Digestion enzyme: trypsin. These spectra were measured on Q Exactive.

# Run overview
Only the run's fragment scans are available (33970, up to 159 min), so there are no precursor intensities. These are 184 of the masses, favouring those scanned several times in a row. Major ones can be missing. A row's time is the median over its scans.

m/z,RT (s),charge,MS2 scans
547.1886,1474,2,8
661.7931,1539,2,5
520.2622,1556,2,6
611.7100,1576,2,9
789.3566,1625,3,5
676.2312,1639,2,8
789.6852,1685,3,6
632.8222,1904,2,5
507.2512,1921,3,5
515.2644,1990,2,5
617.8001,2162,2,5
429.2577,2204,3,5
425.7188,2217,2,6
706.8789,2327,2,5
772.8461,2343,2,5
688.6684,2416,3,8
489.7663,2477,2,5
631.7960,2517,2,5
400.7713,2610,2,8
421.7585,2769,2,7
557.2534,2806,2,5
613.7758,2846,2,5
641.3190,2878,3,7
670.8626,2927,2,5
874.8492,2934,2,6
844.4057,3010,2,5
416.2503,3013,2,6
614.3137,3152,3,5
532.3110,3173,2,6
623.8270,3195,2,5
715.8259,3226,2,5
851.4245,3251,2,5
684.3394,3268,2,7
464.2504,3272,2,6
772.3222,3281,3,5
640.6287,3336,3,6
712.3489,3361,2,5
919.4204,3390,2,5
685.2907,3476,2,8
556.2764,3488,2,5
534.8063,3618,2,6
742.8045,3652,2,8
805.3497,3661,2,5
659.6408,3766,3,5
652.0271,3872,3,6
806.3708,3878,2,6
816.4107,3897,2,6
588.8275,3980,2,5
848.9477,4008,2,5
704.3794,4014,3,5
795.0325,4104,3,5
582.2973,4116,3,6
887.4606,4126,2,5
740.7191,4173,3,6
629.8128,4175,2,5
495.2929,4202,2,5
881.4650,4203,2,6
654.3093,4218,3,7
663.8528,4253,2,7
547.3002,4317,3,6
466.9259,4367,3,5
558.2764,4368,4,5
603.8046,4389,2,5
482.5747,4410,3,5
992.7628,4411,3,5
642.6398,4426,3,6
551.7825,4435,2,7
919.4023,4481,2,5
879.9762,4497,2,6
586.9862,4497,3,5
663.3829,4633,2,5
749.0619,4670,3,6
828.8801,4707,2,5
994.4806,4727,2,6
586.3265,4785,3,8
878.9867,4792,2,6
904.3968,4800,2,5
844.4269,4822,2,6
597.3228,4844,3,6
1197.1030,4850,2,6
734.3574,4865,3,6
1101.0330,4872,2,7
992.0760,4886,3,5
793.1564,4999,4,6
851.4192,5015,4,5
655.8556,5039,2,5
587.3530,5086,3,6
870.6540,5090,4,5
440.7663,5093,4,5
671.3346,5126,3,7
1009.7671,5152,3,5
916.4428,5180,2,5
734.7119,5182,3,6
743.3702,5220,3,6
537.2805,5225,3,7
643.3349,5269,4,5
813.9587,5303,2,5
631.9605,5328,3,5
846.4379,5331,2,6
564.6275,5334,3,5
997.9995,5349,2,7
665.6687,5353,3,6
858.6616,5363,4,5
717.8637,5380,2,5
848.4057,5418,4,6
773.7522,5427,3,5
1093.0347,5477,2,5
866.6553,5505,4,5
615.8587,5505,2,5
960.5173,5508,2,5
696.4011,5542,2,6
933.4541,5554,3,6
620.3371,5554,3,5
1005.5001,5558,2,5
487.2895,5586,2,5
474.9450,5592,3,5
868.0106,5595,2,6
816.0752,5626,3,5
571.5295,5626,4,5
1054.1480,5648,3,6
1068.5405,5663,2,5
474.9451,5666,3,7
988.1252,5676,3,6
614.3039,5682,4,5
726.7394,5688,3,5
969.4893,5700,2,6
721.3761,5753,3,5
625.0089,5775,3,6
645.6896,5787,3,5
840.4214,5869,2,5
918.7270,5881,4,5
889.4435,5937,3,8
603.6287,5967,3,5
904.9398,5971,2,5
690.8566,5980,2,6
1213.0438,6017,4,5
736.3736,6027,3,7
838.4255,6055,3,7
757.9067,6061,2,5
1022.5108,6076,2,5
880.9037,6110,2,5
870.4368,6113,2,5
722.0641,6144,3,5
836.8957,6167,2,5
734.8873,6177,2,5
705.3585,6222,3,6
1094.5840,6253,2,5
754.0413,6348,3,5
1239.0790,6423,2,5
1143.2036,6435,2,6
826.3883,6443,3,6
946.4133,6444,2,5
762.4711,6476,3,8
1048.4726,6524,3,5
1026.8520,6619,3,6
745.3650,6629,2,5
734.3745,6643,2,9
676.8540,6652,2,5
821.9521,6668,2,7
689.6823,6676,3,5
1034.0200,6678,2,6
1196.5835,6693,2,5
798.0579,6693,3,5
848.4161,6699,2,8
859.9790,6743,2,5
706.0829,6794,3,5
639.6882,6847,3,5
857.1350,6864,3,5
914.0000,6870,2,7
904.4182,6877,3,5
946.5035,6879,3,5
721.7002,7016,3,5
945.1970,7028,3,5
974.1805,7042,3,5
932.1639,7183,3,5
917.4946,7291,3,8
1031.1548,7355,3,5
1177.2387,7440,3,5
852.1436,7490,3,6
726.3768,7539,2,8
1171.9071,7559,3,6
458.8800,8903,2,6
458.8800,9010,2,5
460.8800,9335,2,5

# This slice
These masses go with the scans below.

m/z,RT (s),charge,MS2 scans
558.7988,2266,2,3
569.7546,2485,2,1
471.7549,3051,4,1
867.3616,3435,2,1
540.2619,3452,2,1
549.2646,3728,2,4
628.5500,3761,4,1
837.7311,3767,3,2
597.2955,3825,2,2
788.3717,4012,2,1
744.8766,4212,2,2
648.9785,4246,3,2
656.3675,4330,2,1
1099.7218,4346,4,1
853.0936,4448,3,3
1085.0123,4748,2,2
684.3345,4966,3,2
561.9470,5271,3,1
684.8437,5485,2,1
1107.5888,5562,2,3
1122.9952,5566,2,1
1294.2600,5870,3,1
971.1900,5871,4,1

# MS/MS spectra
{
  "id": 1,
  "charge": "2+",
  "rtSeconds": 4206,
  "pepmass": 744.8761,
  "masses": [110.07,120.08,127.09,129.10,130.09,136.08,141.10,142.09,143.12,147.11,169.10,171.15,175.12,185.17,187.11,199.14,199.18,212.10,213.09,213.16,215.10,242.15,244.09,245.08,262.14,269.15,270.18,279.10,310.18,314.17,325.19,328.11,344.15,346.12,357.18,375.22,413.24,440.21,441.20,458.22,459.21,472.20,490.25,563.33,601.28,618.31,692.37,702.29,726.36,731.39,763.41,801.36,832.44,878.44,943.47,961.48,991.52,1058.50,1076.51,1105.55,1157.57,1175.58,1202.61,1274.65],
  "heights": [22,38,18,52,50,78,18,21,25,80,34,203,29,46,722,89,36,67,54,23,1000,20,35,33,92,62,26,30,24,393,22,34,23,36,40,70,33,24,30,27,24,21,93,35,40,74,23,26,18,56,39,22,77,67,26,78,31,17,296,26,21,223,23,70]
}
Candidate: DVVVDETLQDIDK, 99%
Fragment annotation: 147.11 [y1], 262.14 [y2], 375.22 [y3], 490.25 [y4], 618.31 [y5], 731.39 [y6], 832.44 [y7], 961.48 [y8], 1076.51 [y9], 1175.58 [y10], 1274.65 [y11], 215.10 [b2], 314.17 [b3], 413.24 [b4], 129.10 [y1-H2O], 130.09 [y1-NH3], 601.28 [y5-NH3], 943.47 [y8-H2O], 1058.50 [y9-H2O], 1157.57 [y10-H2O], 187.11 [a2], 171.15 [int. VV-CO], 199.14 [int. VV], 242.15 [int. LQ], 244.09 [int. QD], 245.08 [int. DE], 328.11 [int. DET-H2O], 344.15 [int. VDE], 346.12 [int. DET], 357.18 [int. LQD], 458.22 [int. TLQD], 459.21 [int. DETL], 472.20 [int. QDID]

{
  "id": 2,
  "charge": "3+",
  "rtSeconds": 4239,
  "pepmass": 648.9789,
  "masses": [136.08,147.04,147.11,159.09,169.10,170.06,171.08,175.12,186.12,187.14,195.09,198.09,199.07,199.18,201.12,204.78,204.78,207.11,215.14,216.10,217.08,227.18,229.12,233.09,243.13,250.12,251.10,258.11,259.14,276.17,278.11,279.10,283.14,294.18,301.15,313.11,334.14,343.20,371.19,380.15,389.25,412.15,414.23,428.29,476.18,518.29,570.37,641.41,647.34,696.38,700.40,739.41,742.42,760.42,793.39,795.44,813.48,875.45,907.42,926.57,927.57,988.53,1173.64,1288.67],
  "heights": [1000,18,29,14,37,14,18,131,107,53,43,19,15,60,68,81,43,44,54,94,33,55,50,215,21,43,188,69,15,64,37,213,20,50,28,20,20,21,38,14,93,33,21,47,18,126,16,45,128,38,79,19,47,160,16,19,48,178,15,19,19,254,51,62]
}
Candidate: YDTNYDGKLDLEELTR, 99%
Fragment annotation: 175.12 [y1], 276.17 [y2], 389.25 [y3], 518.29 [y4], 647.34 [y5], 760.42 [y6], 875.45 [y7], 988.53 [y8], 1173.64 [y10], 1288.67 [y11], 279.10 [b2], 380.15 [b3], 259.14 [y2-NH3], 186.12 [y3-H2O^2], 476.18 [b4-H2O], 251.10 [a2], 187.14 [int. LT-CO], 198.09 [int. TN-H2O], 199.07 [int. DT-H2O], 201.12 [int. LD-CO], 215.14 [int. LT], 216.10 [int. TN], 217.08 [int. DT], 229.12 [int. LD], 243.13 [int. LE], 250.12 [int. NY-CO], 278.11 [int. NY], 301.15 [int. DGK], 414.23 [int. DGKL], 136.08 [immonium Y]

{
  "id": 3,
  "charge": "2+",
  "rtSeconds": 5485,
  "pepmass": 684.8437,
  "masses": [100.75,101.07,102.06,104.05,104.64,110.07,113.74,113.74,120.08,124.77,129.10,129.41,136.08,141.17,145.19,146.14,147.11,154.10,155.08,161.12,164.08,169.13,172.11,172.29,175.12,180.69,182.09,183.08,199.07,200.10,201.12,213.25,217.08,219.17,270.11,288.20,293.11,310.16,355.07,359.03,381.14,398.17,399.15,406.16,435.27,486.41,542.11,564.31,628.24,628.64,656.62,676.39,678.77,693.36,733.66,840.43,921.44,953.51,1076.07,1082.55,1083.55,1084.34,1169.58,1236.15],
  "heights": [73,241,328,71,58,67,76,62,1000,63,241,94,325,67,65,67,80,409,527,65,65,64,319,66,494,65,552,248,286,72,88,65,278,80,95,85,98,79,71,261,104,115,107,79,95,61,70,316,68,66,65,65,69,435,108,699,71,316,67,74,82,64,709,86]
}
Candidate: QASELFEEFLR, 99%
Fragment annotation: 175.12 [y1], 288.20 [y2], 435.27 [y3], 564.31 [y4], 693.36 [y5], 840.43 [y6], 953.51 [y7], 1082.55 [y8], 1169.58 [y9], 200.10 [b2], 182.09 [b2-H2O], 183.08 [b2-NH3], 270.11 [b3-NH3], 398.17 [b4-H2O], 399.15 [b4-NH3], 101.07 [a1], 172.11 [a2], 199.07 [int. SE-H2O], 217.08 [int. SE], 406.16 [int. FEE], 102.06 [immonium E], 120.08 [immonium F], 1083.55 [y8 isotope]

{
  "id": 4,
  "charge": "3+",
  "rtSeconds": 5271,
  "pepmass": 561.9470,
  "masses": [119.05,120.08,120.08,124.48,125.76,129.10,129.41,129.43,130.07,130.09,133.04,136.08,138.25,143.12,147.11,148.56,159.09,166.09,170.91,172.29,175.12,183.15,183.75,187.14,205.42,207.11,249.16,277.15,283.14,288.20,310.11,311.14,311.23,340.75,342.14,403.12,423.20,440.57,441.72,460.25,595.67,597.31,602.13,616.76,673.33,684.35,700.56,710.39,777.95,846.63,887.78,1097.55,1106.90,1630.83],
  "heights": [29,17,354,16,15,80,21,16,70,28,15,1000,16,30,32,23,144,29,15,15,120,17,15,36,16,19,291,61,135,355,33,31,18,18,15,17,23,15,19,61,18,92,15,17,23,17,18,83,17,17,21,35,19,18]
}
Candidate: YLYFSNWLHGDIR, 99%
Fragment annotation: 175.12 [y1], 288.20 [y2], 460.25 [y4], 597.31 [y5], 710.39 [y6], 1097.55 [y9], 277.15 [b2], 249.16 [a2], 283.14 [int. YF-CO], 310.11 [int. HGD], 311.14 [int. YF], 423.20 [int. LHGD], 120.08 [immonium F], 136.08 [immonium Y], 159.09 [immonium W]

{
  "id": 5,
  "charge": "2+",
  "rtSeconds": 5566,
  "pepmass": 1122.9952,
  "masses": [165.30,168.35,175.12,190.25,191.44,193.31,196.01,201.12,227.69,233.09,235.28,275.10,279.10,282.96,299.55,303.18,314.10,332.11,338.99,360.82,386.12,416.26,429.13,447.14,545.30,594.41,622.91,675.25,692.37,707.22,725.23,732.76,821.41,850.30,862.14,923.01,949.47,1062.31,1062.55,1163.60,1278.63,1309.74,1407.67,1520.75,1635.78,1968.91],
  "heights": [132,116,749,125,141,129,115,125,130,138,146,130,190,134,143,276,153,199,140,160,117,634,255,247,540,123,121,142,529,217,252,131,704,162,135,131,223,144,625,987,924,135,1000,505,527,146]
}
Candidate: YDDDTDLEDTLQEFEIQR, 99%
Fragment annotation: 175.12 [y1], 303.18 [y2], 416.26 [y3], 545.30 [y4], 692.37 [y5], 821.41 [y6], 949.47 [y7], 1062.55 [y8], 1163.60 [y9], 1278.63 [y10], 1407.67 [y11], 1520.75 [y12], 1635.78 [y13], 279.10 [b2], 725.23 [b6], 707.22 [b6-H2O], 314.10 [int. DDT-H2O], 332.11 [int. DDT], 447.14 [int. DDDT]

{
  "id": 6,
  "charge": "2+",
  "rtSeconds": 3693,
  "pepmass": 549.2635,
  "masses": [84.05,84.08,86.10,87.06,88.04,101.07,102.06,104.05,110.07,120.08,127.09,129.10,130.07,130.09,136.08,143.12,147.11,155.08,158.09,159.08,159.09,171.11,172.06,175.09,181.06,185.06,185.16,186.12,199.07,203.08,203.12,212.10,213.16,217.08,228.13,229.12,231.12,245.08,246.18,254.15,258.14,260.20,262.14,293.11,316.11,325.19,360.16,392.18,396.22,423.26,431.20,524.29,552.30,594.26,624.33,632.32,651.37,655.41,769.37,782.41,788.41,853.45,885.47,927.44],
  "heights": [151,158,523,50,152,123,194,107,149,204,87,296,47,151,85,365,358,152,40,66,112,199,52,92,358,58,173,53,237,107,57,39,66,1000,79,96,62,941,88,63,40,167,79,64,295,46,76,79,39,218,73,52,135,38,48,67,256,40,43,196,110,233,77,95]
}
Candidate: DEAMVEYLK, 99%
Fragment annotation: 147.11 [y1], 260.20 [y2], 423.26 [y3], 552.30 [y4], 651.37 [y5], 782.41 [y6], 853.45 [y7], 245.08 [b2], 316.11 [b3], 129.10 [y1-H2O], 130.09 [y1-NH3], 88.04 [a1], 217.08 [a2], 175.09 [int. AM-CO], 203.08 [int. AM], 203.12 [int. MV-CO], 229.12 [int. VE], 231.12 [int. MV], 293.11 [int. EY], 360.16 [int. MVE], 392.18 [int. VEY], 431.20 [int. EAMV], 84.05 [immonium E-H2O], 84.08 [immonium K-NH3], 86.10 [immonium L/I], 102.06 [immonium E], 104.05 [immonium M], 136.08 [immonium Y]
Another precursor seems to contribute: VAGTNMFMVK/2 at m/z 549.28, with 171.11 [b2], 228.13 [b3], 246.18 [y2], 524.29 [y4], 769.37 [y6], 927.44 [y8]

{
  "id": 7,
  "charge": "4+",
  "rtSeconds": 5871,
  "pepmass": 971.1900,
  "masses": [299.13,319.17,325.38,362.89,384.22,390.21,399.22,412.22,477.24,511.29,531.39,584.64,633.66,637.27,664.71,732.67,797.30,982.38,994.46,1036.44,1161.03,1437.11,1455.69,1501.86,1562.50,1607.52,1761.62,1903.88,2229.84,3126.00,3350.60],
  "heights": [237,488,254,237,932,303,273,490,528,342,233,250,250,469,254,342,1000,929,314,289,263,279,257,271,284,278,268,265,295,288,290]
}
Candidate: SPNIVLADSDLDYAVEYSHSALFFN(+0.98)QGQC(+57.02)C(+57.02)SAGSR picked at isotope +2, 50%; SPNIVLADSDLDYAVEYSHSALFFNQGQC(+57.02)C(+57.02)SAGSR picked at isotope +3, 20%; SPNIVLADSDLDYAVEYSHSALFFNQ(+0.98)GQC(+57.02)C(+57.02)SAGSR picked at isotope +2, 20%
A deamidated peptide is hard to tell from a heavier isotope of the unmodified one.
Fragment annotation for the leading candidate: 319.17 [y3], 390.21 [y4], 477.24 [y5], 637.27 [y6], 797.30 [y7], 982.38 [y9], 299.13 [b3], 412.22 [b4], 511.29 [b5], 384.22 [a4], 399.22 [int. VLAD]

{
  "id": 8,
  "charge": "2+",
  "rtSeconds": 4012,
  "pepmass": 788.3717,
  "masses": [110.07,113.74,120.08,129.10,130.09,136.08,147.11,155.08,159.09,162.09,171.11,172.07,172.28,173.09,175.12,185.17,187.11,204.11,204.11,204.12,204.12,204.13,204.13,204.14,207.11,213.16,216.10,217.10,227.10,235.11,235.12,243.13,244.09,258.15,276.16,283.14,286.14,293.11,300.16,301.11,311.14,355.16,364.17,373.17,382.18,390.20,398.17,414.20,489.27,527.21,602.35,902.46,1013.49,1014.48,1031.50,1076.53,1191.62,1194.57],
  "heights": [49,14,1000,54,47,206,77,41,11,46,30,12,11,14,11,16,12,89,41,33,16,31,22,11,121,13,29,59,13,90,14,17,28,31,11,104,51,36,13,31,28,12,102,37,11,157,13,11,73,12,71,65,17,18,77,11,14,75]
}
Candidate: FSFYENGELVNEK, 99%
Fragment annotation: 147.11 [y1], 276.16 [y2], 390.20 [y3], 489.27 [y4], 602.35 [y5], 902.46 [y8], 1031.50 [y9], 1194.57 [y10], 235.11 [b2], 382.18 [b3], 129.10 [y1-H2O], 130.09 [y1-NH3], 258.15 [y2-H2O], 373.17 [y3-NH3], 1013.49 [y9-H2O], 1014.48 [y9-NH3], 217.10 [b2-H2O], 364.17 [b3-H2O], 207.11 [a2], 172.07 [int. NG], 185.17 [int. LV-CO], 213.16 [int. LV], 216.10 [int. EN-CO], 243.13 [int. EL], 244.09 [int. EN], 283.14 [int. FY-CO], 293.11 [int. YE], 300.16 [int. GEL], 301.11 [int. ENG], 311.14 [int. FY], 398.17 [int. SFY], 414.20 [int. NGEL], 527.21 [int. SFYE], 120.08 [immonium F], 136.08 [immonium Y]

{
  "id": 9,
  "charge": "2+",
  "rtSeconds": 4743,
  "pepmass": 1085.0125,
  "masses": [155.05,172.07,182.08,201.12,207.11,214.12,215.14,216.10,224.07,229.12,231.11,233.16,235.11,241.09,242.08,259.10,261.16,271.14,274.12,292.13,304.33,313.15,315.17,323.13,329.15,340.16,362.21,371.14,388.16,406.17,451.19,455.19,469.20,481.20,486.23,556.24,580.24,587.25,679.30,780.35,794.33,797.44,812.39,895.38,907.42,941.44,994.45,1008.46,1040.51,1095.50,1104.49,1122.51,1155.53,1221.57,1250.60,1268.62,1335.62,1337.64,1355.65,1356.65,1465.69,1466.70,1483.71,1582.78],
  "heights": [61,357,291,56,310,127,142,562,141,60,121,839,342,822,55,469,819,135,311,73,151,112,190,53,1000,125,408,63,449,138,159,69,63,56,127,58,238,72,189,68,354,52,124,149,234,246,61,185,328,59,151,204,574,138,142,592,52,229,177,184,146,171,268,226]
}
Candidate: FLTPSEHEVDISQVNGSFY, 99%
Fragment annotation: 182.08 [y1], 329.15 [y2], 587.25 [y5], 261.16 [b2], 362.21 [b3], 812.39 [b7], 941.44 [b8], 1040.51 [b9], 1155.53 [b10], 1268.62 [b11], 1355.65 [b12], 1483.71 [b13], 1582.78 [b14], 455.19 [y4-H2O], 1250.60 [b11-H2O], 1337.64 [b12-H2O], 1465.69 [b13-H2O], 233.16 [a2], 172.07 [int. NG], 201.12 [int. IS], 207.11 [int. SF-CO], 214.12 [int. VN], 215.14 [int. LT], 216.10 [int. SQ], 229.12 [int. EV], 235.11 [int. SF], 241.09 [int. NGS-H2O], 259.10 [int. NGS], 271.14 [int. VNG], 274.12 [int. GSF-H2O], 292.13 [int. GSF], 315.17 [int. SQV], 406.17 [int. NGSF], 451.19 [int. PSEH], 481.20 [int. HEVD], 580.24 [int. PSEHE], 679.30 [int. PSEHEV], 1356.65 [b12 isotope], 1466.70 [b13-H2O isotope]

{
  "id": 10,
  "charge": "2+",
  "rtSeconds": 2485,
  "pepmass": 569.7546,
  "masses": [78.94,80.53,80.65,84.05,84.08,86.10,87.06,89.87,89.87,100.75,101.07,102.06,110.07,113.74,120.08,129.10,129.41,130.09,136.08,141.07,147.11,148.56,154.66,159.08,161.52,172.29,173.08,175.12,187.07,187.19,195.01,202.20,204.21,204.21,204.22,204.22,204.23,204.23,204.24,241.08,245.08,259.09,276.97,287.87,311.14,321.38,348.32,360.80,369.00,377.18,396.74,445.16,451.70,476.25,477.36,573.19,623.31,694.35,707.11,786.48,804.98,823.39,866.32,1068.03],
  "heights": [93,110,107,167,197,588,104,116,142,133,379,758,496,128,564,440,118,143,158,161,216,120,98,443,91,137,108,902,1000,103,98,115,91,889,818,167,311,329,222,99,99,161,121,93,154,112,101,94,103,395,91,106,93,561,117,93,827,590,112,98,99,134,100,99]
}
Candidate: ADEEAFVSDR, 99%
Fragment annotation: 175.12 [y1], 377.18 [y3], 476.25 [y4], 623.31 [y5], 694.35 [y6], 823.39 [y7], 187.07 [b2], 445.16 [b4], 159.08 [a2], 84.05 [immonium E-H2O], 102.06 [immonium E], 120.08 [immonium F]

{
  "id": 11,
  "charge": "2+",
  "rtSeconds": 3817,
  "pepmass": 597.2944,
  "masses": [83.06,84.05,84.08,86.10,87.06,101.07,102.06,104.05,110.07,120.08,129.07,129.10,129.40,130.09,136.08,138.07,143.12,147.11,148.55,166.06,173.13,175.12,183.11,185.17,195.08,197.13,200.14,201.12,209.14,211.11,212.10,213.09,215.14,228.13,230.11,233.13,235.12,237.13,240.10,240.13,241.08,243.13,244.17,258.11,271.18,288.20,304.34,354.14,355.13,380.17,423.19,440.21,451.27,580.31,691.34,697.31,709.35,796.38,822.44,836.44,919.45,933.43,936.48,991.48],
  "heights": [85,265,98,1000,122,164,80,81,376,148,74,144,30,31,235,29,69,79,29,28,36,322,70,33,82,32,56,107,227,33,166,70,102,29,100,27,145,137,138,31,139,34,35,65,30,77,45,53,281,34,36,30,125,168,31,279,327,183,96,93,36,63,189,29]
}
Candidate: QENLEEYLR, 99%
Fragment annotation: 175.12 [y1], 288.20 [y2], 451.27 [y3], 580.31 [y4], 709.35 [y5], 822.44 [y6], 936.48 [y7], 258.11 [b2], 271.18 [y2-NH3], 691.34 [y5-H2O], 919.45 [y7-NH3], 240.10 [b2-H2O], 241.08 [b2-NH3], 354.14 [b3-H2O], 355.13 [b3-NH3], 101.07 [a1], 230.11 [a2], 200.14 [int. NL-CO], 215.14 [int. LE-CO], 228.13 [int. NL], 243.13 [int. LE], 84.05 [immonium E-H2O], 86.10 [immonium L/I], 87.06 [immonium N], 102.06 [immonium E], 136.08 [immonium Y]

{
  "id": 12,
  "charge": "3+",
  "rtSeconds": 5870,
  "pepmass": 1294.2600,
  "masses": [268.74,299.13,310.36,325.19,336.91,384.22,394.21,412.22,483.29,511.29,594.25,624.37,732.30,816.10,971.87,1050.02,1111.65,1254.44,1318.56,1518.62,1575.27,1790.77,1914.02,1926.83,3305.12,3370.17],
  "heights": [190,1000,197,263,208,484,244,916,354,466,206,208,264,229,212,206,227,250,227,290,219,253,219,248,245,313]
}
Candidate: SPNIVLADSDLDYAVEYSHSALFFNQGQC(+57.02)C(+57.02)SAGSR picked at isotope +2, 60%
Fragment annotation: 1518.62 [y13], 1926.83 [y17], 299.13 [b3], 412.22 [b4], 511.29 [b5], 624.37 [b6], 394.21 [b4-H2O], 384.22 [a4], 483.29 [a5], 325.19 [int. PNI]

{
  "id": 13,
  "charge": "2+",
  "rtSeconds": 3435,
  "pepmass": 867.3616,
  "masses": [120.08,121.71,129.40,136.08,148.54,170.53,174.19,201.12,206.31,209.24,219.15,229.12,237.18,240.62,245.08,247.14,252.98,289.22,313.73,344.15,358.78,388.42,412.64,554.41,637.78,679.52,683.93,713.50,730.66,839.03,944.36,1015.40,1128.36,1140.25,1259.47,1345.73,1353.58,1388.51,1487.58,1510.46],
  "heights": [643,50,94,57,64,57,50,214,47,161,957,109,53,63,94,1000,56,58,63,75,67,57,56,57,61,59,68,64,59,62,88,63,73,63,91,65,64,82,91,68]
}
Candidate: VFVEDEADDSNHDEL, 85%
Fragment annotation: 944.36 [y8], 1015.40 [y9], 1259.47 [y11], 1388.51 [y12], 1487.58 [y13], 247.14 [b2], 219.15 [a2], 201.12 [int. VE-CO], 229.12 [int. VE], 245.08 [int. ED], 344.15 [int. VED], 120.08 [immonium F]

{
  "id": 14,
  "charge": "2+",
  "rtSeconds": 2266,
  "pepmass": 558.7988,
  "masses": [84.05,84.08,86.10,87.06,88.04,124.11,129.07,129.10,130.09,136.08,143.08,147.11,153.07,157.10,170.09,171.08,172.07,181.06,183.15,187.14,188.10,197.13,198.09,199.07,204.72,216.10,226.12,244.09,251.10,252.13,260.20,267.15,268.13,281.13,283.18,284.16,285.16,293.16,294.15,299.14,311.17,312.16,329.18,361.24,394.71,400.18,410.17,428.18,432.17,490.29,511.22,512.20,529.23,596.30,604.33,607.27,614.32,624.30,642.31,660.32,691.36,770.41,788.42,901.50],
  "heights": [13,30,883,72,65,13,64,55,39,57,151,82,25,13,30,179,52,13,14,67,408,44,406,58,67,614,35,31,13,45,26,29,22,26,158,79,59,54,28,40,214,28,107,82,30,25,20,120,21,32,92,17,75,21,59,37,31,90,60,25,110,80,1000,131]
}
Candidate: NTLPSNETLK, 99%
Fragment annotation: 147.11 [y1], 260.20 [y2], 361.24 [y3], 490.29 [y4], 604.33 [y5], 691.36 [y6], 788.42 [y7], 394.71 [y7^2], 901.50 [y8], 216.10 [b2], 329.18 [b3], 129.10 [y1-H2O], 130.09 [y1-NH3], 770.41 [y7-H2O], 198.09 [b2-H2O], 199.07 [b2-NH3], 311.17 [b3-H2O], 312.16 [b3-NH3], 87.06 [a1], 188.10 [a2], 244.09 [int. NE], 281.13 [int. PSN-H2O], 299.14 [int. PSN], 428.18 [int. PSNE], 432.17 [int. SNET], 529.23 [int. PSNET], 642.31 [int. PSNETL], 84.05 [immonium E-H2O], 84.08 [immonium K-NH3], 86.10 [immonium L/I]

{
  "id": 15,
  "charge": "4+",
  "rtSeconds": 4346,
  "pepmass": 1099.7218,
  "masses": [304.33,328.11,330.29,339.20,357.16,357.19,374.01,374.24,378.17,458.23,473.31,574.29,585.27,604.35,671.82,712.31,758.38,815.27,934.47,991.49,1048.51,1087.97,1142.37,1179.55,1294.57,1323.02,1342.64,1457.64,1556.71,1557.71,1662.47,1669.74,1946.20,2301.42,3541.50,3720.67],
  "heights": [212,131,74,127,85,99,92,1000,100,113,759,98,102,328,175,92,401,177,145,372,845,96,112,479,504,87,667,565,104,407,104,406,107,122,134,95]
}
Candidate: RAETGKDPIC(+57.02)VDPDDPNEEDDDC(+57.02)PVVYDMGGNSEMVLNK, 90%
Fragment annotation: 374.24 [y3], 473.31 [y4], 604.35 [y5], 934.47 [y8], 991.49 [y9], 1048.51 [y10], 1179.55 [y11], 1294.57 [y12], 1457.64 [y13], 1556.71 [y14], 357.19 [b3], 458.23 [b4], 758.38 [b7], 1342.64 [b12], 671.82 [b12^2], 1669.74 [b15], 328.11 [int. DPD], 357.16 [int. C(+57.02)PV], 378.17 [int. VYD], 574.29 [int. PVVYD], 585.27 [int. PIC(+57.02)VD]

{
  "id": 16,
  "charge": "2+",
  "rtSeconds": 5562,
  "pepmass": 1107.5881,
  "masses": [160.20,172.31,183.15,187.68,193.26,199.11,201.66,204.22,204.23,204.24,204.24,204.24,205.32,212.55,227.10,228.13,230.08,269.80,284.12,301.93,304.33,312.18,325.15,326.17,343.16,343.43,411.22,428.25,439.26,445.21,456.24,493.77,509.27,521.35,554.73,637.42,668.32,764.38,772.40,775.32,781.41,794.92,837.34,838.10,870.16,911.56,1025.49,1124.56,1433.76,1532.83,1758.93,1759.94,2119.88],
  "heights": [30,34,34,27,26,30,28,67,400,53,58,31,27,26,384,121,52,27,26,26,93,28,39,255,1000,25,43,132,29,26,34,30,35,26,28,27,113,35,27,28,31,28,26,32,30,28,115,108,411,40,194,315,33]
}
Candidate: INDIPEVPLVVSNSVESFQK, 90%
Fragment annotation: 509.27 [y4], 1025.49 [y9], 1124.56 [y10], 1433.76 [y13], 1532.83 [y14], 1758.93 [y16], 228.13 [b2], 343.16 [b3], 456.24 [b4], 781.41 [b7], 325.15 [b3-H2O], 764.38 [b7-NH3], 428.25 [a4], 199.11 [int. PE-CO], 227.10 [int. PE], 230.08 [int. ND], 326.17 [int. DIP], 439.26 [int. IPEV], 1759.94 [y16 isotope]

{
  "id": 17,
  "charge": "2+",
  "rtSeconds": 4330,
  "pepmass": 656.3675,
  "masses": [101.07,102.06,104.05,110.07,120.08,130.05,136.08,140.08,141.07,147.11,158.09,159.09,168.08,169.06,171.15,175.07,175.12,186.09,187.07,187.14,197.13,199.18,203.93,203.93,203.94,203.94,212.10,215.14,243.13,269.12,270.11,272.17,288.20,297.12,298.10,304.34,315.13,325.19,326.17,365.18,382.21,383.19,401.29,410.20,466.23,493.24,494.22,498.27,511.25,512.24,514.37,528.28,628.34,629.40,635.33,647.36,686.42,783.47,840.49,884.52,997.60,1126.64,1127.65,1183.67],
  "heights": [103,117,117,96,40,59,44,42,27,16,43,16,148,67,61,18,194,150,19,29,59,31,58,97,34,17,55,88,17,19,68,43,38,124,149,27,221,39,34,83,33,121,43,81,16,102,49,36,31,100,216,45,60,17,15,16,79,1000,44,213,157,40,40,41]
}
Candidate: QGELTPGDIILR, 99%
Fragment annotation: 175.12 [y1], 288.20 [y2], 401.29 [y3], 514.37 [y4], 629.40 [y5], 686.42 [y6], 783.47 [y7], 884.52 [y8], 997.60 [y9], 1126.64 [y10], 1183.67 [y11], 186.09 [b2], 315.13 [b3], 168.08 [b2-H2O], 169.06 [b2-NH3], 297.12 [b3-H2O], 298.10 [b3-NH3], 410.20 [b4-H2O], 511.25 [b5-H2O], 512.24 [b5-NH3], 101.07 [a1], 158.09 [a2], 647.36 [p-H2O^2], 187.07 [int. GE], 187.14 [int. LT-CO], 197.13 [int. LT-H2O], 215.14 [int. LT], 243.13 [int. EL], 270.11 [int. PGD], 383.19 [int. PGDI], 102.06 [immonium E], 1127.65 [y10 isotope]

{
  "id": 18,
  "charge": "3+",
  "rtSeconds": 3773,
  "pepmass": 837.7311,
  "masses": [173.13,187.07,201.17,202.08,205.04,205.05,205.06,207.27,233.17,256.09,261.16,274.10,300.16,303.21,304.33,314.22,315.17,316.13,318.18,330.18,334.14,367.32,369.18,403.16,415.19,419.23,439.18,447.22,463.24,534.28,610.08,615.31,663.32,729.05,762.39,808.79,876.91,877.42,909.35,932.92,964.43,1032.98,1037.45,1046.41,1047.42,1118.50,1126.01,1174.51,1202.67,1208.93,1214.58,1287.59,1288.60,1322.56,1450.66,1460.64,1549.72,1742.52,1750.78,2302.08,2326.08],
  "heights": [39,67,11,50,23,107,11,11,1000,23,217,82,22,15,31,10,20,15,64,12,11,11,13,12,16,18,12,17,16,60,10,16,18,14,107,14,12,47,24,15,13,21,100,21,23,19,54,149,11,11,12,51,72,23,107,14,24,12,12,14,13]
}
Candidate: FIGESLNSNVYLHC(+57.02)DVEAC(+57.02)RK, 99%
Fragment annotation: 303.21 [y2], 463.24 [y3], 534.28 [y4], 663.32 [y5], 762.39 [y6], 877.42 [y7], 1037.45 [y8], 1174.51 [y9], 1287.59 [y10], 1450.66 [y11], 1549.72 [y12], 1750.78 [y14], 932.92 [y15^2], 1032.98 [y17^2], 1126.01 [y19^2], 261.16 [b2], 318.18 [b3], 447.22 [b4], 233.17 [a2], 419.23 [a4], 187.07 [int. GE], 202.08 [int. NS], 256.09 [int. GES-H2O], 274.10 [int. GES], 300.16 [int. IGE], 315.17 [int. SLN], 316.13 [int. NSN], 415.19 [int. NSNV], 1288.60 [y10 isotope]

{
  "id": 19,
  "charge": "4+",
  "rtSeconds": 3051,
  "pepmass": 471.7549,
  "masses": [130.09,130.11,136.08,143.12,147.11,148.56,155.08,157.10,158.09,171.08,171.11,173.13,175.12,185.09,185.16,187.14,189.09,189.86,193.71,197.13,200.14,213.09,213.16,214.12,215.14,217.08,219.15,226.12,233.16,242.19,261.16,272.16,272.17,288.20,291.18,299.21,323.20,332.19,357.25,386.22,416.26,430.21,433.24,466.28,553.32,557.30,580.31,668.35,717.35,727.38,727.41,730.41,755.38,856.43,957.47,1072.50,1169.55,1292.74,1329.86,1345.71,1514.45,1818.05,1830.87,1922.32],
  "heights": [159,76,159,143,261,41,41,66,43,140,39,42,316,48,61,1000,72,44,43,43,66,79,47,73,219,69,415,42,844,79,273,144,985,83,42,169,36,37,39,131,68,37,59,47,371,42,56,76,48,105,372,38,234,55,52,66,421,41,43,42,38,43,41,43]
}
Candidate: IFVGGLKPDTTSDHQIR, 99%
Fragment annotation: 175.12 [y1], 288.20 [y2], 416.26 [y3], 553.32 [y4], 668.35 [y5], 755.38 [y6], 856.43 [y7], 957.47 [y8], 1072.50 [y9], 1169.55 [y10], 261.16 [b2], 158.09 [y1-NH3], 233.16 [a2], 214.12 [int. VGG], 299.21 [int. GLK]

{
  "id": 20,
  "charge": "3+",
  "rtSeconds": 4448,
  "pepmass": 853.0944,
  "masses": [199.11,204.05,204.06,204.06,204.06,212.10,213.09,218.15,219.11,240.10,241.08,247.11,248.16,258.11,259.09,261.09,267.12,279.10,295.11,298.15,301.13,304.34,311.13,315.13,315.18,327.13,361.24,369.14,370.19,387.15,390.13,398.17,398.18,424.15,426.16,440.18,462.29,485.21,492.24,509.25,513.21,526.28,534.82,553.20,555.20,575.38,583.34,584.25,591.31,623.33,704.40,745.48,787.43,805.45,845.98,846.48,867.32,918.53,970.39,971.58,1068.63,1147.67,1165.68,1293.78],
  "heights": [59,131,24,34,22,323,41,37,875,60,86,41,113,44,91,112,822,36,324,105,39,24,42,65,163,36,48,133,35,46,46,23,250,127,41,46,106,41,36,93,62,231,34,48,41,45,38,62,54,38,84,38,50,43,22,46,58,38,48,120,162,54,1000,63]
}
Candidate: YMEEQADPNWKPPPEAVITLTK, 99%
Fragment annotation: 248.16 [y2], 361.24 [y3], 462.29 [y4], 575.38 [y5], 745.48 [y7], 971.58 [y9], 1068.63 [y10], 534.82 [y10^2], 1165.68 [y11], 583.34 [y11^2], 1293.78 [y12], 845.98 [y15^2], 295.11 [b2], 424.15 [b3], 553.20 [b4], 867.32 [b7], 1147.67 [y11-H2O], 267.12 [a2], 212.10 [int. PN], 213.09 [int. DP], 240.10 [int. EQ-H2O], 241.08 [int. EE-H2O], 258.11 [int. EQ], 259.09 [int. EE], 261.09 [int. ME], 301.13 [int. NW], 315.13 [int. QAD], 315.18 [int. WK], 327.13 [int. DPN], 369.14 [int. EEQ-H2O], 387.15 [int. EEQ], 390.13 [int. MEE], 398.17 [int. ADPN], 398.18 [int. PNW], 492.24 [int. PPPEA], 513.21 [int. DPNW], 526.28 [int. PNWK], 591.31 [int. PPPEAV], 623.33 [int. PNWKP]

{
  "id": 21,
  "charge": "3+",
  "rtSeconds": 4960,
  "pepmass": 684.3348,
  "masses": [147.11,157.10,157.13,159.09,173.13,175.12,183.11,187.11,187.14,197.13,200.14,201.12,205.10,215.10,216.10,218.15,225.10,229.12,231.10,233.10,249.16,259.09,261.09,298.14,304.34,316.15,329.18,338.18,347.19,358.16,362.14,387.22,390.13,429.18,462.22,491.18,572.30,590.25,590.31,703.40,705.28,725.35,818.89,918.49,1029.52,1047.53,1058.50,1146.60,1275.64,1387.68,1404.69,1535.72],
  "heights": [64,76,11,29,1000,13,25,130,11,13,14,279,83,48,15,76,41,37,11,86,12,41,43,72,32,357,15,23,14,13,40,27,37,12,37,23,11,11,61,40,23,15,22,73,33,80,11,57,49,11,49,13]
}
Candidate: SLDVTMEEVESQIKDEAK, 99%
Fragment annotation: 147.11 [y1], 218.15 [y2], 347.19 [y3], 462.22 [y4], 590.31 [y5], 703.40 [y6], 918.49 [y8], 1047.53 [y9], 1146.60 [y10], 1275.64 [y11], 1404.69 [y12], 1535.72 [y13], 818.89 [y14^2], 201.12 [b2], 316.15 [b3], 200.14 [y2-H2O], 329.18 [y3-H2O], 572.30 [y5-H2O], 1029.52 [y9-H2O], 183.11 [b2-H2O], 298.14 [b3-H2O], 173.13 [a2], 187.11 [int. DV-CO], 205.10 [int. TM-CO], 215.10 [int. DV], 216.10 [int. SQ], 229.12 [int. LD], 231.10 [int. EE-CO], 233.10 [int. TM], 259.09 [int. EE], 261.09 [int. ME], 358.16 [int. EEV], 362.14 [int. TME], 390.13 [int. MEE], 491.18 [int. TMEE]

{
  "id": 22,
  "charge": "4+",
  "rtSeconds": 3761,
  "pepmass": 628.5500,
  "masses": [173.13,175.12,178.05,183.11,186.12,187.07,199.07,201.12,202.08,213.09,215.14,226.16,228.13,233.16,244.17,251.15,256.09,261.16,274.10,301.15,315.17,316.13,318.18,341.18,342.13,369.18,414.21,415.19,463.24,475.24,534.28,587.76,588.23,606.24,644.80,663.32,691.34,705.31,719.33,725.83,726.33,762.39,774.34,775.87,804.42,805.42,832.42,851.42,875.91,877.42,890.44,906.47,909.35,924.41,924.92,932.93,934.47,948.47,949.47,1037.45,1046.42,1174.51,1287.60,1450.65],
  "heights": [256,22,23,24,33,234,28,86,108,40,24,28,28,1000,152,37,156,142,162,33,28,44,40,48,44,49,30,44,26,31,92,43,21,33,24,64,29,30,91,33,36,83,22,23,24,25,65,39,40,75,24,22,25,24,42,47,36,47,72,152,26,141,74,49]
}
Same neutral mass as scan 18, at another charge and at about the same time. Shared peaks include that scan's y5, y6, y7, y8, y9, y10, y11 and y15^2.
Candidate: FIGESLNSNVYLHC(+57.02)DVEAC(+57.02)RK, 99%
Fragment annotation: 463.24 [y3], 534.28 [y4], 663.32 [y5], 762.39 [y6], 877.42 [y7], 1037.45 [y8], 1174.51 [y9], 587.76 [y9^2], 1287.60 [y10], 1450.65 [y11], 725.83 [y11^2], 875.91 [y14^2], 932.93 [y15^2], 261.16 [b2], 318.18 [b3], 924.41 [y15-NH3^2], 233.16 [a2], 173.13 [int. SL-CO], 183.11 [int. SL-H2O], 187.07 [int. GE], 201.12 [int. SL], 202.08 [int. NS], 228.13 [int. LN], 251.15 [int. LH], 256.09 [int. GES-H2O], 274.10 [int. GES], 301.15 [int. SNV], 315.17 [int. SLN], 316.13 [int. NSN], 414.21 [int. YLH], 415.19 [int. NSNV], 726.33 [y11^2 isotope], 924.92 [y15-NH3^2 isotope]

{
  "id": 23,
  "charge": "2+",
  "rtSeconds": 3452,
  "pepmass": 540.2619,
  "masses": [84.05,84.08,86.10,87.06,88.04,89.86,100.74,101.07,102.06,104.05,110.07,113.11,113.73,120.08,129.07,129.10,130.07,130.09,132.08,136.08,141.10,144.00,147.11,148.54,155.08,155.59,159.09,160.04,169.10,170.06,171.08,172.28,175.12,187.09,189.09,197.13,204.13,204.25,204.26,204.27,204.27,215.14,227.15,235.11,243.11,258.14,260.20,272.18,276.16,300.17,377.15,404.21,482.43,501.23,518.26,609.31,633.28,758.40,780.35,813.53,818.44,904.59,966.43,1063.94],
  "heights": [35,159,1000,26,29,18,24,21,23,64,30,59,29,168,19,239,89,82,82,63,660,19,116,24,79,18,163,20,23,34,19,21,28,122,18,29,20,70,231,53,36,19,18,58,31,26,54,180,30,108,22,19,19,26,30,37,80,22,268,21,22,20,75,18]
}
Candidate: IWFDNQEK, 99%
Fragment annotation: 147.11 [y1], 276.16 [y2], 404.21 [y3], 518.26 [y4], 633.28 [y5], 780.35 [y6], 966.43 [y7], 300.17 [b2], 129.10 [y1-H2O], 130.09 [y1-NH3], 258.14 [y2-H2O], 501.23 [y4-NH3], 272.18 [a2], 243.11 [int. NQ], 377.15 [int. FDN], 84.05 [immonium E-H2O], 84.08 [immonium K-NH3], 86.10 [immonium L/I], 87.06 [immonium N], 88.04 [immonium D], 101.07 [immonium Q], 102.06 [immonium E], 120.08 [immonium F], 159.09 [immonium W]

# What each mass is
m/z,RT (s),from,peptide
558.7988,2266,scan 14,NTLPSNETLK
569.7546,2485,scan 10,ADEEAFVSDR
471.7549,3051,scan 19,IFVGGLKPDTTSDHQIR
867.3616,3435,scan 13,VFVEDEADDSNHDEL
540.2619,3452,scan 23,IWFDNQEK
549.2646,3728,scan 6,DEAMVEYLK
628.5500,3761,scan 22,FIGESLNSNVYLHC(+57.02)DVEAC(+57.02)RK
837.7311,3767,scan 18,FIGESLNSNVYLHC(+57.02)DVEAC(+57.02)RK
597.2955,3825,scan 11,QENLEEYLR
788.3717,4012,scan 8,FSFYENGELVNEK
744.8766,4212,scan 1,DVVVDETLQDIDK
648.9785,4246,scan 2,YDTNYDGKLDLEELTR
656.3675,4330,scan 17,QGELTPGDIILR
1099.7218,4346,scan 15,RAETGKDPIC(+57.02)VDPDDPNEEDDDC(+57.02)PVVYDMGGNSEMVLNK
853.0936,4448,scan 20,YMEEQADPNWKPPPEAVITLTK
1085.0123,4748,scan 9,FLTPSEHEVDISQVNGSFY
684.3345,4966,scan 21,SLDVTMEEVESQIKDEAK
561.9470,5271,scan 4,YLYFSNWLHGDIR
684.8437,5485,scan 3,QASELFEEFLR
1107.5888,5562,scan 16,INDIPEVPLVVSNSVESFQK
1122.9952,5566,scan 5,YDDDTDLEDTLQEFEIQR
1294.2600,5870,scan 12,SPNIVLADSDLDYAVEYSHSALFFNQGQC(+57.02)C(+57.02)SAGSR picked at isotope +2 (uncertain)
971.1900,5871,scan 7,SPNIVLADSDLDYAVEYSHSALFFN(+0.98)QGQC(+57.02)C(+57.02)SAGSR picked at isotope +2 (uncertain)